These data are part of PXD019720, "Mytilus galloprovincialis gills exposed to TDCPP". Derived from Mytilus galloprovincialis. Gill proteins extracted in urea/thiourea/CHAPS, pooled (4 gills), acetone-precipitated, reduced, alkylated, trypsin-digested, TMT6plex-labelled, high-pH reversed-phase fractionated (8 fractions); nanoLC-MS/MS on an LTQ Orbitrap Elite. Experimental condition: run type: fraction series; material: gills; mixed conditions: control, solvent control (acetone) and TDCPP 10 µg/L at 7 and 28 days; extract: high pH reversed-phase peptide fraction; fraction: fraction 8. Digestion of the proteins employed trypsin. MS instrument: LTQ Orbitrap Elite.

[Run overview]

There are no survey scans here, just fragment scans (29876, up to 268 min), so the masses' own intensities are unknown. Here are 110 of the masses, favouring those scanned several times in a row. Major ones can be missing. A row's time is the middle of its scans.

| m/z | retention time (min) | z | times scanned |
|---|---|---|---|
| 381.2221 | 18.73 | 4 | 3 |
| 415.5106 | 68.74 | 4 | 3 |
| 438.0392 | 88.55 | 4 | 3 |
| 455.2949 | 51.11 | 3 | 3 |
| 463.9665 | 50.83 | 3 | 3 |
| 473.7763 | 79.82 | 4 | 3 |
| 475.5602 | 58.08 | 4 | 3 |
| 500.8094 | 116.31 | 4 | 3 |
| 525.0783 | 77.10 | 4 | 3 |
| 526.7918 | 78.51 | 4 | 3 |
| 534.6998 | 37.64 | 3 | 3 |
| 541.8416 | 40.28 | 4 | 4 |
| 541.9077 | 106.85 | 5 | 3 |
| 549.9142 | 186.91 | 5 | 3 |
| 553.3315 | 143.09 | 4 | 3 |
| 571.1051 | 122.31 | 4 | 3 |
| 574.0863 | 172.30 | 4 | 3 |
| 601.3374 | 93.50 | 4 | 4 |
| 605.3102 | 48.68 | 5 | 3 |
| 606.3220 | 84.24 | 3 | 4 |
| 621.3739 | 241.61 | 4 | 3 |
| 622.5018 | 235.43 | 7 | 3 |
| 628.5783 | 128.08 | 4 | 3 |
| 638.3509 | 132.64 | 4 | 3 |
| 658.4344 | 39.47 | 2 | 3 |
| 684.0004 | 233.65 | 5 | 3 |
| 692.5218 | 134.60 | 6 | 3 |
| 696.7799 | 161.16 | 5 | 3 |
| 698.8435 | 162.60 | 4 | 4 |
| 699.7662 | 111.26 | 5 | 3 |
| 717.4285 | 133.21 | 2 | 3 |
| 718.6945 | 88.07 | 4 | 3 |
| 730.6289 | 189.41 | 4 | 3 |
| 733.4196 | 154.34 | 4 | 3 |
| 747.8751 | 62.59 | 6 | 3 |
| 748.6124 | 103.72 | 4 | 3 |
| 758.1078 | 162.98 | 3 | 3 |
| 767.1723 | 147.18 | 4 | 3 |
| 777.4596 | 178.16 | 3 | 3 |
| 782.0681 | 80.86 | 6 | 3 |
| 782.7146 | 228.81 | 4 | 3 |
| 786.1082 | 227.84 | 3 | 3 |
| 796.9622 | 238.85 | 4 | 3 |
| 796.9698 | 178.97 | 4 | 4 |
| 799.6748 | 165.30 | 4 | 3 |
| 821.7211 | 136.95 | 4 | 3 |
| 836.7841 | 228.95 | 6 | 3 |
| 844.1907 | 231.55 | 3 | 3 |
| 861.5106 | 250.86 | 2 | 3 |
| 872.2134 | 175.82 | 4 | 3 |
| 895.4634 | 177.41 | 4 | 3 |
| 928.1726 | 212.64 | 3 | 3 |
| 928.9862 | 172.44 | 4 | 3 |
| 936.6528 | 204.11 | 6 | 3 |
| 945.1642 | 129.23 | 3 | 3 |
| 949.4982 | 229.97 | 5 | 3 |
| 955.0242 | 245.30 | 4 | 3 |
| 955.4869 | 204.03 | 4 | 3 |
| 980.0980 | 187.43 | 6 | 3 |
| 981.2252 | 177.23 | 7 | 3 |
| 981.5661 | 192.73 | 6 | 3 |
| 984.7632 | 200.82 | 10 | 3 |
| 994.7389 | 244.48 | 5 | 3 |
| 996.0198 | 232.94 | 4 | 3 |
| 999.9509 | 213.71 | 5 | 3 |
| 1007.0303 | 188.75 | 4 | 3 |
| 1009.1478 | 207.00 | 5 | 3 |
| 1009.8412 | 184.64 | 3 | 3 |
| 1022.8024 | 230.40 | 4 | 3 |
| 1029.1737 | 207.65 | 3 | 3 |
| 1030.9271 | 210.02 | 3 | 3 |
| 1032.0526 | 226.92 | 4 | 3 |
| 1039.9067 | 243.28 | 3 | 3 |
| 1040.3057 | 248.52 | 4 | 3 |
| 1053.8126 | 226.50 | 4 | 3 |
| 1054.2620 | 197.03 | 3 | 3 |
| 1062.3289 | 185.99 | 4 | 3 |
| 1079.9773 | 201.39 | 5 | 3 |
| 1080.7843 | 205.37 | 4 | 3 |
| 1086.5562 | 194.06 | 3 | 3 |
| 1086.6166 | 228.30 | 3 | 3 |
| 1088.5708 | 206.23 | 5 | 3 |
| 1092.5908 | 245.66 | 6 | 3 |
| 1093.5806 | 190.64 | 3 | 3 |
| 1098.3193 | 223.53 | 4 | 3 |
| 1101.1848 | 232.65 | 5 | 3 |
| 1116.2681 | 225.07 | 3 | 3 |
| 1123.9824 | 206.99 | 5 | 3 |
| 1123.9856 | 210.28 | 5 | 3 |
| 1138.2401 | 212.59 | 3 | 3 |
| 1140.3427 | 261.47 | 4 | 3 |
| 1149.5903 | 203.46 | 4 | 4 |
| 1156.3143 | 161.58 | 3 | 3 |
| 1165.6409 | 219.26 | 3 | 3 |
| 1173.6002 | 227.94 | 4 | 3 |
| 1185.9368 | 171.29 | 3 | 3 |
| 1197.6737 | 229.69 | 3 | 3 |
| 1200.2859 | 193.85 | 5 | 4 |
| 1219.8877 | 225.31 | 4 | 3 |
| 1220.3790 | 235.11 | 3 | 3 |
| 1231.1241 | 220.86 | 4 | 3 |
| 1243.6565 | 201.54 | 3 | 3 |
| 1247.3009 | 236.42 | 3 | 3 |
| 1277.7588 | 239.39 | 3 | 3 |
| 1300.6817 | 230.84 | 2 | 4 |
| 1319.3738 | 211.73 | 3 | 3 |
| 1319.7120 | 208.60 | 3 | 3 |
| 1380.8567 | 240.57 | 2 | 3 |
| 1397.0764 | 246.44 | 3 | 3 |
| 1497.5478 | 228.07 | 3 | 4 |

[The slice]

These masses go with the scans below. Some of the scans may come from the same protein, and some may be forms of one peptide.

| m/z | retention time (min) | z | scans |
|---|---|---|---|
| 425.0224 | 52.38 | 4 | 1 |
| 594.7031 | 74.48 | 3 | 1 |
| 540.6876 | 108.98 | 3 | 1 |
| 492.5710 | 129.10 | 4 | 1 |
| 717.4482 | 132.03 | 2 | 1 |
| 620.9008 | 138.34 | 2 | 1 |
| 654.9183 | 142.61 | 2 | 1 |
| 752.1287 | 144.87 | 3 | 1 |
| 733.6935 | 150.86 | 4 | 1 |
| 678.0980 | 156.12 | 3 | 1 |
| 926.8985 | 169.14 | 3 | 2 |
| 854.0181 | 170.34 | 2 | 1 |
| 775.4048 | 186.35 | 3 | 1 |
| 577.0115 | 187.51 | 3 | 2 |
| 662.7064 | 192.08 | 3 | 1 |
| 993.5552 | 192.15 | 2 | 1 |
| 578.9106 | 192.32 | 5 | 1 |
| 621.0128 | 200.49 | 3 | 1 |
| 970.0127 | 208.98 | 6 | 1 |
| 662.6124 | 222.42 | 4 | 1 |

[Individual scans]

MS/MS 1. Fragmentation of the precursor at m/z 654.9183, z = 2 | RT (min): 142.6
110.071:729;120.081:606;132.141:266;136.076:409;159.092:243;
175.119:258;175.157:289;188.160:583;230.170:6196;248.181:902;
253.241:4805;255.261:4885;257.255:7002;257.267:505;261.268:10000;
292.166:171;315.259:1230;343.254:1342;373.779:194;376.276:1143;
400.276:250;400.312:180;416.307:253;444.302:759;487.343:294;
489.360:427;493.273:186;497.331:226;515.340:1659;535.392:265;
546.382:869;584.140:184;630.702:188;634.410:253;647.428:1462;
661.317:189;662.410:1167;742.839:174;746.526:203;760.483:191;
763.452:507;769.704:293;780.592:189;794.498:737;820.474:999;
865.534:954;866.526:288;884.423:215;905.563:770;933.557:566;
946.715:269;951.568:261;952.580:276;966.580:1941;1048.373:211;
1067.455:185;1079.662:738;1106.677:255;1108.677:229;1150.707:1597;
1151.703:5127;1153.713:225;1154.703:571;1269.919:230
Assignments:
y1 +K(tmt): 376.276
y2 +L: 489.360
y3 +G: 546.382
y4 +T: 647.428
y5 +F: 794.498
y6 +A: 865.534
y7 +T: 966.580
b1 +(tmt)-L: 343.254
b2 +T: 444.302
b3 +A: 515.340
b4 +F: 662.410
b5 +T: 763.452
b6 +G: 820.474
b7 +L: 933.557
b3-H2O: 497.331
a1: 315.259
a2: 416.307
a3: 487.343
a4: 634.410
a7: 905.563
imm. F: 120.081
intact tag: 230.170
Suggested sequence: (tmt)-LTAFTGLK(tmt)
Assignment confidence: 0.99

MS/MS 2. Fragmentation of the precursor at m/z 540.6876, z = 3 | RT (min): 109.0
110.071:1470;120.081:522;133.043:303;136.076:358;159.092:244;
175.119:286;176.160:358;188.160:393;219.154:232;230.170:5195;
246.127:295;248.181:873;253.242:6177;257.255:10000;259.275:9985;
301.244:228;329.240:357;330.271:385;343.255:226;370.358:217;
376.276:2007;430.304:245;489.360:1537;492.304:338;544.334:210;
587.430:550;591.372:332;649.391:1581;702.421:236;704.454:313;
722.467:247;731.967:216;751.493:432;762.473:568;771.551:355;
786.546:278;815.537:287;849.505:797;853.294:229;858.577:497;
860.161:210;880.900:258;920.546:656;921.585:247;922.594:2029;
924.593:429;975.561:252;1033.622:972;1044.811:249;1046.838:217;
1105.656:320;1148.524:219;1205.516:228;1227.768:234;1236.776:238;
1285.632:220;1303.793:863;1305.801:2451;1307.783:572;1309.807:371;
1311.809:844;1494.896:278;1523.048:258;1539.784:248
Assignments:
y1 +K(tmt): 376.276
y2 +L: 489.360
y3 +C(cam): 649.391
y4 +L: 762.473
y5 +S: 849.505
y6 +A: 920.546
y7 +I: 1033.622
b1 +(tmt)-K(tmt): 587.430
b3 +IA: 771.551
b4 +S: 858.577
b7-NH3: 1227.768
imm. C(cam): 133.043
intact tag: 230.170
Suggested sequence: (tmt)-K(tmt)IASLC(cam)LK(tmt)
Assignment confidence: 0.99

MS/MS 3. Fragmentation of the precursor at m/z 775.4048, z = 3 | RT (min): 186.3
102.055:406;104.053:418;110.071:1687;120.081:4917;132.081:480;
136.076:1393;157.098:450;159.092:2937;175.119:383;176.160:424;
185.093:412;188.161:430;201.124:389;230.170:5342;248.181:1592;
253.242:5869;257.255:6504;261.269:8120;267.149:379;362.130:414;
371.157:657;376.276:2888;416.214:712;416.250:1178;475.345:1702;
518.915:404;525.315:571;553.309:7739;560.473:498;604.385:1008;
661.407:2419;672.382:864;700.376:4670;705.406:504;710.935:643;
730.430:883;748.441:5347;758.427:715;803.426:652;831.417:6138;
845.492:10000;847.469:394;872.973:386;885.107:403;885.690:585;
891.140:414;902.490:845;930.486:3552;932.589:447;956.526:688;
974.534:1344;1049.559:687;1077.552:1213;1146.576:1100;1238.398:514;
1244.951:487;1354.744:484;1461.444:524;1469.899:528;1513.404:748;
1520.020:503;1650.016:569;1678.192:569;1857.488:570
Assignments:
y1 +K(tmt): 376.276
y2 +V: 475.345
y3 +E: 604.385
y4 +G: 661.407
y5 +S: 748.441
y6 +P: 845.492
y7 +E: 974.534
b1 +(tmt)-W: 416.250
b2 +H: 553.309
b3 +F: 700.376
b4 +M: 831.417
b4^2: 416.214
b5 +V: 930.486
b6 +F: 1077.552
y5-H2O: 730.430
y7-H2O: 956.526
b7-H2O: 1146.576
a2: 525.315
a3: 672.382
a4: 803.426
a5: 902.490
a6: 1049.559
internal PS-CO: 157.098
internal PS: 185.093
internal EPSG: 371.157
imm. E: 102.055
imm. M: 104.053
imm. H: 110.071
imm. F: 120.081
imm. W: 159.092
intact tag: 230.170
Suggested sequence: (tmt)-WHFMVFSWEPSGEVK(tmt)
Assignment confidence: 0.99

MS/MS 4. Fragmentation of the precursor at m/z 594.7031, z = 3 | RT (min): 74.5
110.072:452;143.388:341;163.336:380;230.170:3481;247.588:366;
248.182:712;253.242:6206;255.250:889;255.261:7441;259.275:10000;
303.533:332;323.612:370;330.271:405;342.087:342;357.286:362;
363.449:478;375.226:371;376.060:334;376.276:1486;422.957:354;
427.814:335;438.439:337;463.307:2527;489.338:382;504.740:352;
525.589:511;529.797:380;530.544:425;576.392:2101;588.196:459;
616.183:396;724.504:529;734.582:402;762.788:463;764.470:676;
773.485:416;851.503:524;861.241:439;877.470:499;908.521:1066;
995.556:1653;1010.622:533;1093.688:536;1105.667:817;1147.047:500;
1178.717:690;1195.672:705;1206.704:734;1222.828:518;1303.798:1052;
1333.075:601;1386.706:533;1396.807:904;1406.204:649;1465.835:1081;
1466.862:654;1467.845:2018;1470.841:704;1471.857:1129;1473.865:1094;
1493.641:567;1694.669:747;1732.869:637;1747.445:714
Assignments:
y1 +K(tmt): 376.276
y2 +S: 463.307
y3 +L: 576.392
y5 +ST: 764.470
y6 +S: 851.503
y7 +G: 908.521
y8 +S: 995.556
y10 +SL: 1195.672
b7: 1105.667
b8 +T: 1206.704
a8: 1178.717
intact tag: 230.170
Suggested sequence: (tmt)-K(tmt)SLSGSSTLSK(tmt)
Assignment confidence: 0.99

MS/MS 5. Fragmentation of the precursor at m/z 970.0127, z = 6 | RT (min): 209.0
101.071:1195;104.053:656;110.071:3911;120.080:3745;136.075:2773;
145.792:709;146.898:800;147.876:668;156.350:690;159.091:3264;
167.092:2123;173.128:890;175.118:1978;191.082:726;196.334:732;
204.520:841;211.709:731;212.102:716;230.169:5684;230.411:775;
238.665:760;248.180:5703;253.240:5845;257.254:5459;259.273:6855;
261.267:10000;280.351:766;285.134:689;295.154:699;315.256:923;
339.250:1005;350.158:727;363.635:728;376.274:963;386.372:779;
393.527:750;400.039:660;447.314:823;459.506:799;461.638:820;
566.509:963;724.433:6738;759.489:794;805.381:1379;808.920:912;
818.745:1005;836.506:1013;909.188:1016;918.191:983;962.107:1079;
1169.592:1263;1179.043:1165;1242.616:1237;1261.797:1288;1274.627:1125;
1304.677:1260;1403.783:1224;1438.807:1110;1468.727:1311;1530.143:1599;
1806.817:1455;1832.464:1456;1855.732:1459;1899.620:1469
Assignments: nothing assigned
Suggested sequence: no peptide assigned

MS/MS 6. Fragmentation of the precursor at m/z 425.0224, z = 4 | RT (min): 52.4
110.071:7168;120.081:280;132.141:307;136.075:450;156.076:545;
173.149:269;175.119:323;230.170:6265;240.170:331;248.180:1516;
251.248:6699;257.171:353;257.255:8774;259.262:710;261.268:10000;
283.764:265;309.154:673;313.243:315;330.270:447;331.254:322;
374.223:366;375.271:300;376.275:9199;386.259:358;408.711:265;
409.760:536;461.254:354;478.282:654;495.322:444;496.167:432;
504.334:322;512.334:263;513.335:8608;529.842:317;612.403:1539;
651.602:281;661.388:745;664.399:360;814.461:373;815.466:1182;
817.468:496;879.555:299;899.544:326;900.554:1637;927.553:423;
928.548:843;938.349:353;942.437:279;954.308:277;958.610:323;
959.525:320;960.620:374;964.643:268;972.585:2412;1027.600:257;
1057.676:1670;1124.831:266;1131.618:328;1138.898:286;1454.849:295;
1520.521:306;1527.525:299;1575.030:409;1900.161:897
Assignments:
y1 +K(tmt): 376.275
y2 +H: 513.335
y2^2: 257.171
y3 +V: 612.403
y6 +PGI: 879.555
b2 +(tmt)-GS: 374.223
b3 +S: 461.254
b4^2 +K(tmt): 409.760
b6 +PG: 972.585
y2-H2O: 495.322
b6-NH3^2: 478.282
imm. H: 110.071
intact tag: 230.170
Suggested sequence: (tmt)-GSSK(tmt)PGIVHK(tmt)
Assignment confidence: 0.99

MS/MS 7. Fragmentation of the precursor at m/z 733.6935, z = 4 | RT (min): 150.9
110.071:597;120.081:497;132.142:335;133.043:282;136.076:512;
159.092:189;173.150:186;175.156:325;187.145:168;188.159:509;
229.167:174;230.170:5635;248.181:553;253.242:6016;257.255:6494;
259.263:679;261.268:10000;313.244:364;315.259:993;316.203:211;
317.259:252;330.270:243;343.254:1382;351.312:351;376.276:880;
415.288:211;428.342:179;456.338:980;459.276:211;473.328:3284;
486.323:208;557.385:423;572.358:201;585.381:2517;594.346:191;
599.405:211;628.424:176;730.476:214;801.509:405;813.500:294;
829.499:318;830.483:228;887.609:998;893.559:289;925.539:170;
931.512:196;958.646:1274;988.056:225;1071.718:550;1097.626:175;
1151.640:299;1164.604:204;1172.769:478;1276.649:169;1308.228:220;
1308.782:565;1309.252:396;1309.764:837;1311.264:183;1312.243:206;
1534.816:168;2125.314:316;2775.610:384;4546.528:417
Assignments:
y1 +K(tmt): 376.276
y2 +P: 473.328
y4 +GK(tmt): 887.609
y5 +A: 958.646
y7 +TL: 1172.769
b1 +(tmt)-L: 343.254
b2 +L: 456.338
b3 +E: 585.381
b5 +PF: 829.499
a1: 315.259
a2: 428.342
a3: 557.385
a5: 801.509
internal AGK(tmt): 486.323
internal LAGK(tmt): 599.405
imm. F: 120.081
imm. C(cam): 133.043
intact tag: 230.170
Suggested sequence: (tmt)-LLEPFK(tmt)GNLC(cam)ETLAGK(tmt)PK(tmt)
Assignment confidence: 0.99

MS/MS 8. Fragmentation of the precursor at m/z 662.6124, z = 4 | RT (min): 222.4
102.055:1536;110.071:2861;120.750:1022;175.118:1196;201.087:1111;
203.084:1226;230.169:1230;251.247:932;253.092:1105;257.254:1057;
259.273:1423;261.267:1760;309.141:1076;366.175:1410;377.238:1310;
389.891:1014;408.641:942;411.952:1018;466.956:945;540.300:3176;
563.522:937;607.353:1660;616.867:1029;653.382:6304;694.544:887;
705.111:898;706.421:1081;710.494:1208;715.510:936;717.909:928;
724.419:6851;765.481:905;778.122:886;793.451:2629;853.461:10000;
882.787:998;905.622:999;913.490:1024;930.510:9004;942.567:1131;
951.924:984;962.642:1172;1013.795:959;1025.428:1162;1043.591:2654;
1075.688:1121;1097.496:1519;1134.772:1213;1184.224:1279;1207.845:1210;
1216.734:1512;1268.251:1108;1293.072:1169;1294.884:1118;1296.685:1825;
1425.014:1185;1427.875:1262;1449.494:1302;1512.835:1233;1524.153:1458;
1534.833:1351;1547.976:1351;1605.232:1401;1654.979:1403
Assignments:
y1 +R: 175.118
y5: 607.353
y6 +V: 706.421
y7 +S: 793.451
y8 +H: 930.510
y9 +L: 1043.591
b1 +(tmt)-F: 377.238
b2 +Y: 540.300
b3 +L: 653.382
b4 +A: 724.419
b5 +E: 853.461
y8-NH3: 913.490
internal AE: 201.087
internal AM: 203.084
internal DH: 253.092
internal LDH: 366.175
imm. E: 102.055
imm. H: 110.071
intact tag: 230.169
Suggested sequence: (tmt)-FYLAELAMALDHLHSVGIVYR
Assignment confidence: 0.99

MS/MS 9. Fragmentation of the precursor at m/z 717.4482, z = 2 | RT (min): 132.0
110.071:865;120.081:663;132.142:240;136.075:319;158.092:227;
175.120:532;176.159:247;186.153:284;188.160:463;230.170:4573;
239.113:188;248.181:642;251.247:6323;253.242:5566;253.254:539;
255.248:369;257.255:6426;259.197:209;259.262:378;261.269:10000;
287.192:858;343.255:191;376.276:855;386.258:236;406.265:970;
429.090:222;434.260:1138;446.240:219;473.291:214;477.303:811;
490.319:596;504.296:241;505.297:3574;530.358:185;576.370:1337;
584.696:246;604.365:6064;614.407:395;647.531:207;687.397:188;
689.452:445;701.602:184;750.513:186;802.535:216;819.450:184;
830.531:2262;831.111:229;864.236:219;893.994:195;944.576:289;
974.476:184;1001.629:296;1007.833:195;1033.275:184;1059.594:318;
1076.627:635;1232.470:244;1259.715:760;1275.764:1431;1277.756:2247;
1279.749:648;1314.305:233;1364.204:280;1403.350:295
Assignments:
y1 +K(tmt): 376.276
y2 +N: 490.319
b1 +(tmt)-G: 287.192
b2 +F: 434.260
b3 +A: 505.297
b4 +V: 604.365
b6 +II: 830.531
b7 +N: 944.576
y2-NH3: 473.291
a1: 259.197
a2: 406.265
a3: 477.303
a4: 576.370
a6: 802.535
imm. F: 120.081
intact tag: 230.170
Suggested sequence: (tmt)-GFAVIINNK(tmt)
Assignment confidence: 0.99

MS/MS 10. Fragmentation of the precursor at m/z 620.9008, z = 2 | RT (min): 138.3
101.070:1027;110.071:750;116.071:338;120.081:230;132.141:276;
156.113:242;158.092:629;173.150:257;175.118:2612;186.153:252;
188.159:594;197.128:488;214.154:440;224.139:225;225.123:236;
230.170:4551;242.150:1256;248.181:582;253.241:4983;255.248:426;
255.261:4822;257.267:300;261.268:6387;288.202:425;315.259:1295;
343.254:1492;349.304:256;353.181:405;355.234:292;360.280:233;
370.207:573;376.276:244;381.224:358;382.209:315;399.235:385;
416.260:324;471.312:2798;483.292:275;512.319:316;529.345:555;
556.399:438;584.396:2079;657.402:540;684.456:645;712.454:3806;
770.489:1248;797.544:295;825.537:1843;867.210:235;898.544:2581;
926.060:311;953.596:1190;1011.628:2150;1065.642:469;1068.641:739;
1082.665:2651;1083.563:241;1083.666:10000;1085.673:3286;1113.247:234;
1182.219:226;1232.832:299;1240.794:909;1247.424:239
Assignments:
y1 +R: 175.118
y2 +L: 288.202
y3 +Q: 416.260
y4 +L: 529.345
y5 +Q: 657.402
y6 +L: 770.489
y7 +Q: 898.544
b1 +(tmt)-L: 343.254
b2 +Q: 471.312
b3 +L: 584.396
b4 +Q: 712.454
b5 +L: 825.537
b6 +Q: 953.596
y1-NH3: 158.092
y3-NH3: 399.235
y4-NH3: 512.319
a1: 315.259
a3: 556.399
a4: 684.456
a5: 797.544
precursor: 1240.794
internal LQL: 355.234
internal QLQ: 370.207
internal QLQL: 483.292
imm. Q: 101.070
intact tag: 230.170
Suggested sequence: (tmt)-LQLQLQLR
Assignment confidence: 0.99

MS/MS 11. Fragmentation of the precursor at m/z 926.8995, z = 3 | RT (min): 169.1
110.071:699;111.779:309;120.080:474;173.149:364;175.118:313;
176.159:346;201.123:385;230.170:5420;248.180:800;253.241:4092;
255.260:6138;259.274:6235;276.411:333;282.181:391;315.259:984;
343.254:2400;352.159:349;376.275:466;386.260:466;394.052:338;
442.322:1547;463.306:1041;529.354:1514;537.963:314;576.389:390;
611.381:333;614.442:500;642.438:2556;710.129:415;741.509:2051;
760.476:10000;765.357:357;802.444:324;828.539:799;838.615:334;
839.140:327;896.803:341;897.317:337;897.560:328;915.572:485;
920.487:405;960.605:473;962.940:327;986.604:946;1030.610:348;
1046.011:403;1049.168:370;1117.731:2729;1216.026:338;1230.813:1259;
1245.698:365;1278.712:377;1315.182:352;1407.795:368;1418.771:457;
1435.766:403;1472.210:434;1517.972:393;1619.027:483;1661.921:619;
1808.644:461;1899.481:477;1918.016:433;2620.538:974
Assignments:
y1 +K(tmt): 376.275
y2 +S: 463.306
y3 +L: 576.389
y5 +PS: 760.476
y6 +K(tmt): 1117.731
y7 +I: 1230.813
y10 +SSL: 1517.972
y11 +T: 1619.027
b1 +(tmt)-I: 343.254
b2 +V: 442.322
b3 +S: 529.354
b4 +L: 642.438
b5 +V: 741.509
b6 +S: 828.539
b7 +S: 915.572
b8 +A: 986.604
b13: 1435.766
b7-H2O: 897.560
a1: 315.259
a4: 614.442
a13: 1407.795
internal SL: 201.123
intact tag: 230.170
Suggested sequence: (tmt)-IVSLVSSASSTSSLIK(tmt)PSLSK(tmt)
Assignment confidence: 0.99

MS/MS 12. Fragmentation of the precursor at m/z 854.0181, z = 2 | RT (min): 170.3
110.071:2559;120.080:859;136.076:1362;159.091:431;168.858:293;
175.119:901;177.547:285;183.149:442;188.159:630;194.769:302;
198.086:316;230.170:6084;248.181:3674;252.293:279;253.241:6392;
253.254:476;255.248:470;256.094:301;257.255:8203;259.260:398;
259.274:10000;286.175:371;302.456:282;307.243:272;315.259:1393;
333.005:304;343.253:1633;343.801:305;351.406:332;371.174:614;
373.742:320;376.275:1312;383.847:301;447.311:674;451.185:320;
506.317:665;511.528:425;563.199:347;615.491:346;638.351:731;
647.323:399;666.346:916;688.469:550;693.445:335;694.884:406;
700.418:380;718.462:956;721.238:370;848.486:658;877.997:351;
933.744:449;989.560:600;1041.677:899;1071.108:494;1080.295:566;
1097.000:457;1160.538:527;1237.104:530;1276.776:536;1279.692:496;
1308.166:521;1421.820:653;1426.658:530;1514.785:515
Assignments:
y1 +K(tmt): 376.275
y2 +A: 447.311
y5 +ATV: 718.462
y8 +PLL: 1041.677
b1 +(tmt)-I: 343.253
b2 +Y: 506.317
b3 +C(cam): 666.346
b6 +PLL: 989.560
a1: 315.259
a3: 638.351
imm. Y: 136.076
intact tag: 230.170
Suggested sequence: (tmt)-IYC(cam)PLLATVAK(tmt)
Assignment confidence: 0.99

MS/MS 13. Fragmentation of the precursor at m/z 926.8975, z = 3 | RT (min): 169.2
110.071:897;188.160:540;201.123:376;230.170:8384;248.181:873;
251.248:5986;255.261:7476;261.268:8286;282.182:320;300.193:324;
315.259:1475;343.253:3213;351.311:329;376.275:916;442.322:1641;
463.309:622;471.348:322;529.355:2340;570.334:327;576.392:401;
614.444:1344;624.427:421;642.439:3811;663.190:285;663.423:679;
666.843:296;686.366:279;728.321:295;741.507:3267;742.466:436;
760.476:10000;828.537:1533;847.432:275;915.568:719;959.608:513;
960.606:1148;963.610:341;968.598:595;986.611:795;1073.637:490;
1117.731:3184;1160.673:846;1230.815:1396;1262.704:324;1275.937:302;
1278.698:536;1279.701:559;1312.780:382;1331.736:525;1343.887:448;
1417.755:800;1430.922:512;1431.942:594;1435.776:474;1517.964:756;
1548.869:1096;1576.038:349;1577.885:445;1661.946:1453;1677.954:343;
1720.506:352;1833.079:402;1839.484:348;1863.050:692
Same precursor as scan 11 and at about the same time. Shared peaks include that scan's b13, y1, y2, y3, y5, y6, y7 and y10.
Assignments:
y1 +K(tmt): 376.275
y2 +S: 463.309
y3 +L: 576.392
y4 +S: 663.423
y5 +P: 760.476
y6 +K(tmt): 1117.731
y7 +I: 1230.815
y8 +L: 1343.887
y9 +S: 1430.922
y10 +S: 1517.964
b1 +(tmt)-I: 343.253
b2 +V: 442.322
b3 +S: 529.355
b4 +L: 642.439
b5 +V: 741.507
b6 +S: 828.537
b7 +S: 915.568
b8 +A: 986.611
b9 +S: 1073.637
b10 +S: 1160.673
b13 +TSS: 1435.776
b14 +L: 1548.869
b15 +I: 1661.946
y5-H2O: 742.466
b4-H2O: 624.427
b8-H2O: 968.598
a1: 315.259
a4: 614.444
internal SL: 201.123
internal VSL-H2O: 282.182
internal VSL: 300.193
internal IK(tmt): 471.348
intact tag: 230.170
Suggested sequence: (tmt)-IVSLVSSASSTSSLIK(tmt)PSLSK(tmt)
Assignment confidence: 0.99

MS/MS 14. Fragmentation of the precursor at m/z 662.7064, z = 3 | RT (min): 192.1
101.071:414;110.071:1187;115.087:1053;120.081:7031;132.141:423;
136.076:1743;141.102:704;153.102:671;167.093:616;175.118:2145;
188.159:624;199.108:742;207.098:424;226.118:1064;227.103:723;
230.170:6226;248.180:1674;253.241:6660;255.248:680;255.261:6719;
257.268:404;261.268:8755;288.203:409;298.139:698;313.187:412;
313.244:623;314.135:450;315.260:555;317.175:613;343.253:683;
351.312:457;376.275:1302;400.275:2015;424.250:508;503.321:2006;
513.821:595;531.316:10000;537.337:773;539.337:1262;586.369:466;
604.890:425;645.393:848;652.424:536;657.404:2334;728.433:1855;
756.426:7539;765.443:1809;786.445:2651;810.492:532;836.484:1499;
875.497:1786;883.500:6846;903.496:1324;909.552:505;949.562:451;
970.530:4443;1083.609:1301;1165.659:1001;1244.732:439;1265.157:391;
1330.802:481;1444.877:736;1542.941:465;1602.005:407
Assignments:
y1 +R: 175.118
y2 +L: 288.203
y5 +QGL: 586.369
y6 +A: 657.404
y7 +E: 786.445
y8 +P: 883.500
y9 +S: 970.530
y10 +L: 1083.609
b1 +(tmt)-L: 343.253
b2 +G: 400.275
b3 +M: 531.316
b5 +PQ: 756.426
b6 +F: 903.496
a1: 315.260
a3: 503.321
a5: 728.433
a6: 875.497
internal PE-CO: 199.108
internal PQ: 226.118
internal PE: 227.103
internal PEA: 298.139
internal SPE: 314.135
imm. Q: 101.071
imm. F: 120.081
intact tag: 230.170
Suggested sequence: (tmt)-LGMPQFLSPEAQGLLR
Assignment confidence: 0.99

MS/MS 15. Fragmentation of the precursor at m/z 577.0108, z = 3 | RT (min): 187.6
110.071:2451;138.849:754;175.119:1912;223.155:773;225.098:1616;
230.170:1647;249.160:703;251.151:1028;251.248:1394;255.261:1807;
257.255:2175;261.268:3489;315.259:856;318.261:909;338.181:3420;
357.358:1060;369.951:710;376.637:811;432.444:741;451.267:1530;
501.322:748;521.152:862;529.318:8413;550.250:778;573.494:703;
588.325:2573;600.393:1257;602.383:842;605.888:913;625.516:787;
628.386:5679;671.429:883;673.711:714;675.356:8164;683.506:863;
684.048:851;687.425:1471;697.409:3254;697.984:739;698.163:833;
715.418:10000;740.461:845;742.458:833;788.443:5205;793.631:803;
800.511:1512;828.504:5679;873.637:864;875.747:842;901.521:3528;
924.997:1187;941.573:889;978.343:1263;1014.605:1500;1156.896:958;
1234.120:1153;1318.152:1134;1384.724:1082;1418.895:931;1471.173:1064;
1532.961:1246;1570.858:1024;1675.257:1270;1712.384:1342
Assignments:
y1 +R: 175.119
y2 +Y: 338.181
y3 +L: 451.267
y4 +H: 588.325
y5 +S: 675.356
y6 +L: 788.443
y7 +L: 901.521
y8 +L: 1014.605
b3 +(tmt)-IGE: 529.318
b4 +V: 628.386
b5 +S: 715.418
b6 +L: 828.504
b7 +L: 941.573
b5-H2O: 697.409
b11-H2O^2: 687.425
a1: 315.259
a3: 501.322
a4: 600.393
a6: 800.511
internal HL-CO: 223.155
internal SH: 225.098
internal HL: 251.151
imm. H: 110.071
intact tag: 230.170
Suggested sequence: (tmt)-IGEVSLLLSHLYR
Assignment confidence: 0.99

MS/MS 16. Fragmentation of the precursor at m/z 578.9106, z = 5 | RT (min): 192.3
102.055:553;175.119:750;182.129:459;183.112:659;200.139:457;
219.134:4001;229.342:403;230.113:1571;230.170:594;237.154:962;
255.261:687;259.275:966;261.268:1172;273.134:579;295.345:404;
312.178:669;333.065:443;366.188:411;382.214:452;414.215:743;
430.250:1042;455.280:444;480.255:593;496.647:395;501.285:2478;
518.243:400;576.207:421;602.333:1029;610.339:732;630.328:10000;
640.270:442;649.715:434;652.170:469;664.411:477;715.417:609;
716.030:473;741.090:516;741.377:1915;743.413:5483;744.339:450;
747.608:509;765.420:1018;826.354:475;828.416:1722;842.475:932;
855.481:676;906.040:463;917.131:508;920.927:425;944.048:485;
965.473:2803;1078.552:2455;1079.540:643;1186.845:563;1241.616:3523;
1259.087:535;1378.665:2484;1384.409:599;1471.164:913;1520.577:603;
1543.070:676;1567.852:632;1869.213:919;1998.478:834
Assignments:
y1 +R: 175.119
y2 +H: 312.178
y5 +NIA: 610.339
y6 +M: 741.377
y7 +S: 828.416
y8 +H: 965.473
y9 +L: 1078.552
y10 +Y: 1241.616
y11 +H: 1378.665
b2 +(tmt)-EA: 430.250
b3 +A: 501.285
b4 +E: 630.328
b5 +I: 743.413
b6 +V: 842.475
y3-NH3: 366.188
a4: 602.333
a5: 715.417
internal TQ: 230.113
internal IHY: 414.215
imm. E: 102.055
intact tag: 230.170
Suggested sequence: (tmt)-EAAEIVTQVASAIHYLHSMNIAHR
Assignment confidence: 0.99

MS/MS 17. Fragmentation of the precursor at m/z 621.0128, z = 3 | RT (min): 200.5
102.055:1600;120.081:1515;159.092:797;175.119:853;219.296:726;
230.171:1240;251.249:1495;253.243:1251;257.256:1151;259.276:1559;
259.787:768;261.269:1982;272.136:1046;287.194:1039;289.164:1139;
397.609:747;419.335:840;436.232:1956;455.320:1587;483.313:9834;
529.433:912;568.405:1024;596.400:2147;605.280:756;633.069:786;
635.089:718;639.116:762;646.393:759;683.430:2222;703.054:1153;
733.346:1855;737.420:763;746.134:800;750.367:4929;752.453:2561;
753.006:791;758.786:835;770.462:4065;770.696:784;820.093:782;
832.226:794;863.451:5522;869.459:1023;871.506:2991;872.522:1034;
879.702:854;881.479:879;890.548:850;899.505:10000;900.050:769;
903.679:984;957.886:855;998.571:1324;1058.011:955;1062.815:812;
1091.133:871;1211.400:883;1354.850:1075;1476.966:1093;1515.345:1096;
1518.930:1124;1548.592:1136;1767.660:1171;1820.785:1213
Assignments:
y1 +R: 175.119
y2 +N: 289.164
y3 +F: 436.232
y5 +QW: 750.367
y6 +L: 863.451
b1 +(tmt)-G: 287.194
b3 +PV: 483.313
b4 +L: 596.400
b5 +S: 683.430
b6 +S: 770.462
b7 +E: 899.505
b8 +V: 998.571
y2-NH3: 272.136
y4-NH3: 605.280
y5-NH3: 733.346
b6-H2O: 752.453
a3: 455.320
a4: 568.405
a7: 871.506
imm. E: 102.055
imm. F: 120.081
imm. W: 159.092
intact tag: 230.171
Suggested sequence: (tmt)-GPVLSSEVLQWFNR
Assignment confidence: 0.99

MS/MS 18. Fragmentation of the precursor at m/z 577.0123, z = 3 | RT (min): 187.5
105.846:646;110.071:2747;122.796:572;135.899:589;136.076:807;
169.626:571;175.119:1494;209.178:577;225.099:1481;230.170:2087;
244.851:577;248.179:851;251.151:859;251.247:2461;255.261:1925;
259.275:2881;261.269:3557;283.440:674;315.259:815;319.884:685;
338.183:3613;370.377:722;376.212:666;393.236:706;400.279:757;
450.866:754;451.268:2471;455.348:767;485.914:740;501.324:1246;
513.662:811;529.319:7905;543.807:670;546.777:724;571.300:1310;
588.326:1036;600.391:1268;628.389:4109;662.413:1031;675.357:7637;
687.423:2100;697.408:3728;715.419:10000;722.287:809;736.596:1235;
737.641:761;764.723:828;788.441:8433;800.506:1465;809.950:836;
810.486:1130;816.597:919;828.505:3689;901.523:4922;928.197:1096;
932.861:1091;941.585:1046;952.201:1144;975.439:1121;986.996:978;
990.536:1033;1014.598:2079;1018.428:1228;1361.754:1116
The same precursor as scan 15 and at about the same time. Recurring here: that scan's b7, y1, y2, y3, y4, y5, y6 and y7.
Assignments:
y1 +R: 175.119
y2 +Y: 338.183
y3 +L: 451.268
y4 +H: 588.326
y5 +S: 675.357
y6 +L: 788.441
y7 +L: 901.523
b2 +(tmt)-IG: 400.279
b3 +E: 529.319
b4 +V: 628.389
b5 +S: 715.419
b6 +L: 828.505
b7 +L: 941.585
y4-NH3: 571.300
b5-H2O: 697.408
b6-H2O: 810.486
b11-H2O^2: 687.423
a1: 315.259
a3: 501.324
a4: 600.391
a6: 800.506
internal SH: 225.099
internal HL: 251.151
imm. H: 110.071
imm. Y: 136.076
intact tag: 230.170
Suggested sequence: (tmt)-IGEVSLLLSHLYR
Assignment confidence: 0.99

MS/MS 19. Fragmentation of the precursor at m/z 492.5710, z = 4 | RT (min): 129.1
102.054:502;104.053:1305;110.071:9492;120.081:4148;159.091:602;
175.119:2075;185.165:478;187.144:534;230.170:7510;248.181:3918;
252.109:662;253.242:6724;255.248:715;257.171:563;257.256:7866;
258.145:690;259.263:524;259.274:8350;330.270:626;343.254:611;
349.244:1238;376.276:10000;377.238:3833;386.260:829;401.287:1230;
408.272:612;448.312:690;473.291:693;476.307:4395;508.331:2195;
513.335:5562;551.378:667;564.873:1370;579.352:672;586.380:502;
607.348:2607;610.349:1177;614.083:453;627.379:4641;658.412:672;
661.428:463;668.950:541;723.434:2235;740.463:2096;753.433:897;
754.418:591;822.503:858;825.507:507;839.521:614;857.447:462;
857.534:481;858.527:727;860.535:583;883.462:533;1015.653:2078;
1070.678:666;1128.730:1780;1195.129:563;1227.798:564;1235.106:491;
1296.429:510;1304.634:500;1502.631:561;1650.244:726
Assignments:
y1 +K(tmt): 376.276
y2 +H: 513.335
y2^2: 257.171
y3 +N: 627.379
y4 +L: 740.463
b1 +(tmt)-L: 343.254
b3^2 +K(tmt)D: 408.272
b5 +LS: 1015.653
b5^2: 508.331
b6 +I: 1128.730
b6^2: 564.873
b7 +V: 1227.798
y3-NH3: 610.349
y4-NH3: 723.434
y5-NH3: 822.503
internal K(tmt)DL: 586.380
imm. H: 110.071
intact tag: 230.170
Suggested sequence: (tmt)-LK(tmt)DLSIVLNHK(tmt)
Assignment confidence: 0.99

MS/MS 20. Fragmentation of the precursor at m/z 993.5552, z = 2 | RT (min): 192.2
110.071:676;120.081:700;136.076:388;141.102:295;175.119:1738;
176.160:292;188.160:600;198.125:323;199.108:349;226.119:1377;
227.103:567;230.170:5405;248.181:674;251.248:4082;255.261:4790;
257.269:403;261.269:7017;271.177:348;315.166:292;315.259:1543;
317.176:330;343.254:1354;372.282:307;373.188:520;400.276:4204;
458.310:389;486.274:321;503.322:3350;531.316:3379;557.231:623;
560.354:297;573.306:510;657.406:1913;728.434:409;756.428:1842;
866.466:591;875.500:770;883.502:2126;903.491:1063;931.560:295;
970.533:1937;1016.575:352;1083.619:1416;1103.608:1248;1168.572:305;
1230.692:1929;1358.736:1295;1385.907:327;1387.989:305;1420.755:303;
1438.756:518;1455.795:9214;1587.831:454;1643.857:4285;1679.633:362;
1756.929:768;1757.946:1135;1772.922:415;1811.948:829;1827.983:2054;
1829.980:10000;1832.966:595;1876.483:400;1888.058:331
Same neutral mass as scan 14, at another charge and at about the same time. The peaks in common include scan 14's b3, b5, b6, y1, y6, y8, y9 and y10.
Assignments:
y1 +R: 175.119
y4 +GLL: 458.310
y6 +AQ: 657.406
y8 +PE: 883.502
y9 +S: 970.533
y10 +L: 1083.619
y11 +F: 1230.692
y12 +Q: 1358.736
y13 +P: 1455.795
y15 +GM: 1643.857
b1 +(tmt)-L: 343.254
b2 +G: 400.276
b3 +M: 531.316
b5 +PQ: 756.428
b6 +F: 903.491
b7 +L: 1016.575
b8 +S: 1103.608
y2-NH3: 271.177
y8-NH3: 866.466
y13-NH3: 1438.756
a1: 315.259
a2: 372.282
a3: 503.322
a5: 728.434
a6: 875.500
internal PQ-CO: 198.125
internal PE-CO: 199.108
internal PQ: 226.119
internal PE: 227.103
internal PQF: 373.188
internal PQFL: 486.274
internal PQFLS: 573.306
imm. F: 120.081
intact tag: 230.170
Suggested sequence: (tmt)-LGMPQFLSPEAQGLLR
Assignment confidence: 0.99

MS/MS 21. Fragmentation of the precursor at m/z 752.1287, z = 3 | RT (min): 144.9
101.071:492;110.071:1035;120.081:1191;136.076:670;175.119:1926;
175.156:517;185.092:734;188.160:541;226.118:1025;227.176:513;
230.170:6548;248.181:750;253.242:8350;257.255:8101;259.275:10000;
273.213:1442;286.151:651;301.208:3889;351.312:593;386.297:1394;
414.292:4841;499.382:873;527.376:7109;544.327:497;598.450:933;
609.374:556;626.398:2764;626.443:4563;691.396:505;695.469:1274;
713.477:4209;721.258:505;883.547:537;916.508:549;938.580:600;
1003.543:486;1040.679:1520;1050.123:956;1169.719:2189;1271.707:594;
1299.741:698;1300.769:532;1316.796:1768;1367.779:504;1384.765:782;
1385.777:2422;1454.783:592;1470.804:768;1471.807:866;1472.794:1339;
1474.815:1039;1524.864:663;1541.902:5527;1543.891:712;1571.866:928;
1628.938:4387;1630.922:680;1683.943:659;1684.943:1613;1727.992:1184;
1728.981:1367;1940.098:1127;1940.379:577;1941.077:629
Assignments:
y1 +R: 175.119
y5: 626.398
y7 +GK(tmt): 1040.679
y8 +E: 1169.719
y9 +F: 1316.796
y11 +PQ: 1541.902
y12 +S: 1628.938
y13 +V: 1727.992
b1 +(tmt)-A: 301.208
b2 +I: 414.292
b3 +I: 527.376
b4 +V: 626.443
b5 +S: 713.477
b7 +PQ: 938.580
y2-NH3: 286.151
y5-NH3: 609.374
y11-NH3: 1524.864
b5-H2O: 695.469
a1: 273.213
a2: 386.297
a3: 499.382
a4: 598.450
internal SP: 185.092
internal PQ: 226.118
internal II: 227.176
internal EGK(tmt): 544.327
internal FEGK(tmt): 691.396
internal PQFEGK(tmt): 916.508
imm. Q: 101.071
imm. F: 120.081
intact tag: 230.170
y13+i: 1728.981
Suggested sequence: (tmt)-AIIVSPQFEGK(tmt)PLLQR
Assignment confidence: 0.99

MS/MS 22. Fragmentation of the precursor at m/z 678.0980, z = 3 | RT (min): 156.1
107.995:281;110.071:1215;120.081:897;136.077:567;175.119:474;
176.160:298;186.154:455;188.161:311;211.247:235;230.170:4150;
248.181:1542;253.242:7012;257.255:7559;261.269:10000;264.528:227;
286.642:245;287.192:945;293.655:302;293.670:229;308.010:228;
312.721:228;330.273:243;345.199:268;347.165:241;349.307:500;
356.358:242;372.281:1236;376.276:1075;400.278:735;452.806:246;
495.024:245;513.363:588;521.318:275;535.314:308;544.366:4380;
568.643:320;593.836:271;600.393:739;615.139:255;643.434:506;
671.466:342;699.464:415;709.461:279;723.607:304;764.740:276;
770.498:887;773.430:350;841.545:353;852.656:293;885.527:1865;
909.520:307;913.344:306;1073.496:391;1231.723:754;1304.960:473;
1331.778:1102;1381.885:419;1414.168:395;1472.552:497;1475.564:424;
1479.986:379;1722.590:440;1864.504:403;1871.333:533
Assignments:
y1 +K(tmt): 376.276
y3 +PA: 544.366
y4 +V: 643.434
b1 +(tmt)-G: 287.192
b2 +I: 400.278
b3 +I: 513.363
b4 +S: 600.393
b5 +V: 699.464
b6 +A: 770.498
b7 +D: 885.527
a2: 372.281
a5: 671.466
imm. F: 120.081
intact tag: 230.170
Suggested sequence: (tmt)-GIISVADK(tmt)FVPAK(tmt)
Assignment confidence: 0.99

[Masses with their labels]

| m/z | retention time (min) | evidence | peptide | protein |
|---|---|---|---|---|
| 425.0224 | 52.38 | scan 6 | (tmt)-GSSK(tmt)PGIVHK(tmt) | Formyltetrahydrofolate dehydrogenase (A0A8B6EX80) |
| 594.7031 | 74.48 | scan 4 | (tmt)-K(tmt)SLSGSSTLSK(tmt) | VWFA domain-containing protein (A0A8B6HIP6) |
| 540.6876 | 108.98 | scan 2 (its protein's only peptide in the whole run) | (tmt)-K(tmt)IASLC(cam)LK(tmt) | DUF4773 domain-containing protein (A0A8B6C8C8) (rests on one peptide) |
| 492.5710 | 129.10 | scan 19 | (tmt)-LK(tmt)DLSIVLNHK(tmt) | Tripeptidyl-peptidase 2 (A0A8B6H8W7) |
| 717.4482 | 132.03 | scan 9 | (tmt)-GFAVIINNK(tmt) | Caspase 7 (A0A8B6CB06) |
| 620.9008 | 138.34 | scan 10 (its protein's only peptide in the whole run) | (tmt)-LQLQLQLR | F-box protein 36 (A0A8B6GJP2) (rests on one peptide) |
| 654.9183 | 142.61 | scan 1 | (tmt)-LTAFTGLK(tmt) | Laminin G domain-containing protein (A0A8B6CD52) |
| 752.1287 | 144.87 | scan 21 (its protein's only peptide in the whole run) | (tmt)-AIIVSPQFEGK(tmt)PLLQR | Uncharacterized protein (A0A8B6FXD6) (rests on one peptide) |
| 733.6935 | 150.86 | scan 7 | (tmt)-LLEPFK(tmt)GNLC(cam)ETLAGK(tmt)PK(tmt) | Caspase 7 (A0A8B6CB06) |
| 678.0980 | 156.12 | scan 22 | (tmt)-GIISVADK(tmt)FVPAK(tmt) | Mitochondrial pyruvate carrier (A0A8B6C3D2) |
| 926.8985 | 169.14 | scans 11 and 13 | (tmt)-IVSLVSSASSTSSLIK(tmt)PSLSK(tmt) | VWFA domain-containing protein (A0A8B6HIP6) |
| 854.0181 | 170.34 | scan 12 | (tmt)-IYC(cam)PLLATVAK(tmt) | W2 domain-containing protein (A0A8B6D9H8) |
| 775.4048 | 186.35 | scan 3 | (tmt)-WHFMVFSWEPSGEVK(tmt) | Laminin G domain-containing protein (A0A8B6CD52) |
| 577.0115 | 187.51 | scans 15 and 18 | (tmt)-IGEVSLLLSHLYR | Nephrocystin-4 (A0A8B6CNR5) |
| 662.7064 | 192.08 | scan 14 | (tmt)-LGMPQFLSPEAQGLLR | Ribosomal protein S6 kinase (A0A8B6C8G8) |
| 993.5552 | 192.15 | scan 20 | (tmt)-LGMPQFLSPEAQGLLR | Ribosomal protein S6 kinase (A0A8B6C8G8) |
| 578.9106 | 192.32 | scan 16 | (tmt)-EAAEIVTQVASAIHYLHSMNIAHR | non-specific serine/threonine protein kinase (A0A8B6HD03) |
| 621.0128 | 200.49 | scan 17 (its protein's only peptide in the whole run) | (tmt)-GPVLSSEVLQWFNR | Alpha/beta hydrolase fold-3 domain-containing protein (A0A8B6FEK5) (rests on one peptide) |
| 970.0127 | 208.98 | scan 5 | unknown | - |
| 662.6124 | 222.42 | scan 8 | (tmt)-FYLAELAMALDHLHSVGIVYR | Ribosomal protein S6 kinase (A0A8B6C8G8) |

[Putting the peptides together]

- Scans 1 and 3: 2 peptides of Laminin G domain-containing protein (MGAL_10B092396A, A0A8B6CD52). These scans cover residues 92-106 and 229-236 of its 352 residues.
- Scans 4, 11 and 13: 2 peptides of VWFA domain-containing protein (MGAL_10B022924, A0A8B6HIP6). These scans cover residues 41-61 and 151-161 of its 691 residues.
- Scans 7 and 9: 2 peptides of Caspase 7 (MGAL_10B020689, A0A8B6CB06). These scans cover residues 59-67 and 153-170 of its 300 residues.
- Scans 8, 14 and 20: 2 peptides of Ribosomal protein S6 kinase (MGAL_10B027742, A0A8B6C8G8). These scans cover residues 163-183 and 276-291 of its 732 residues.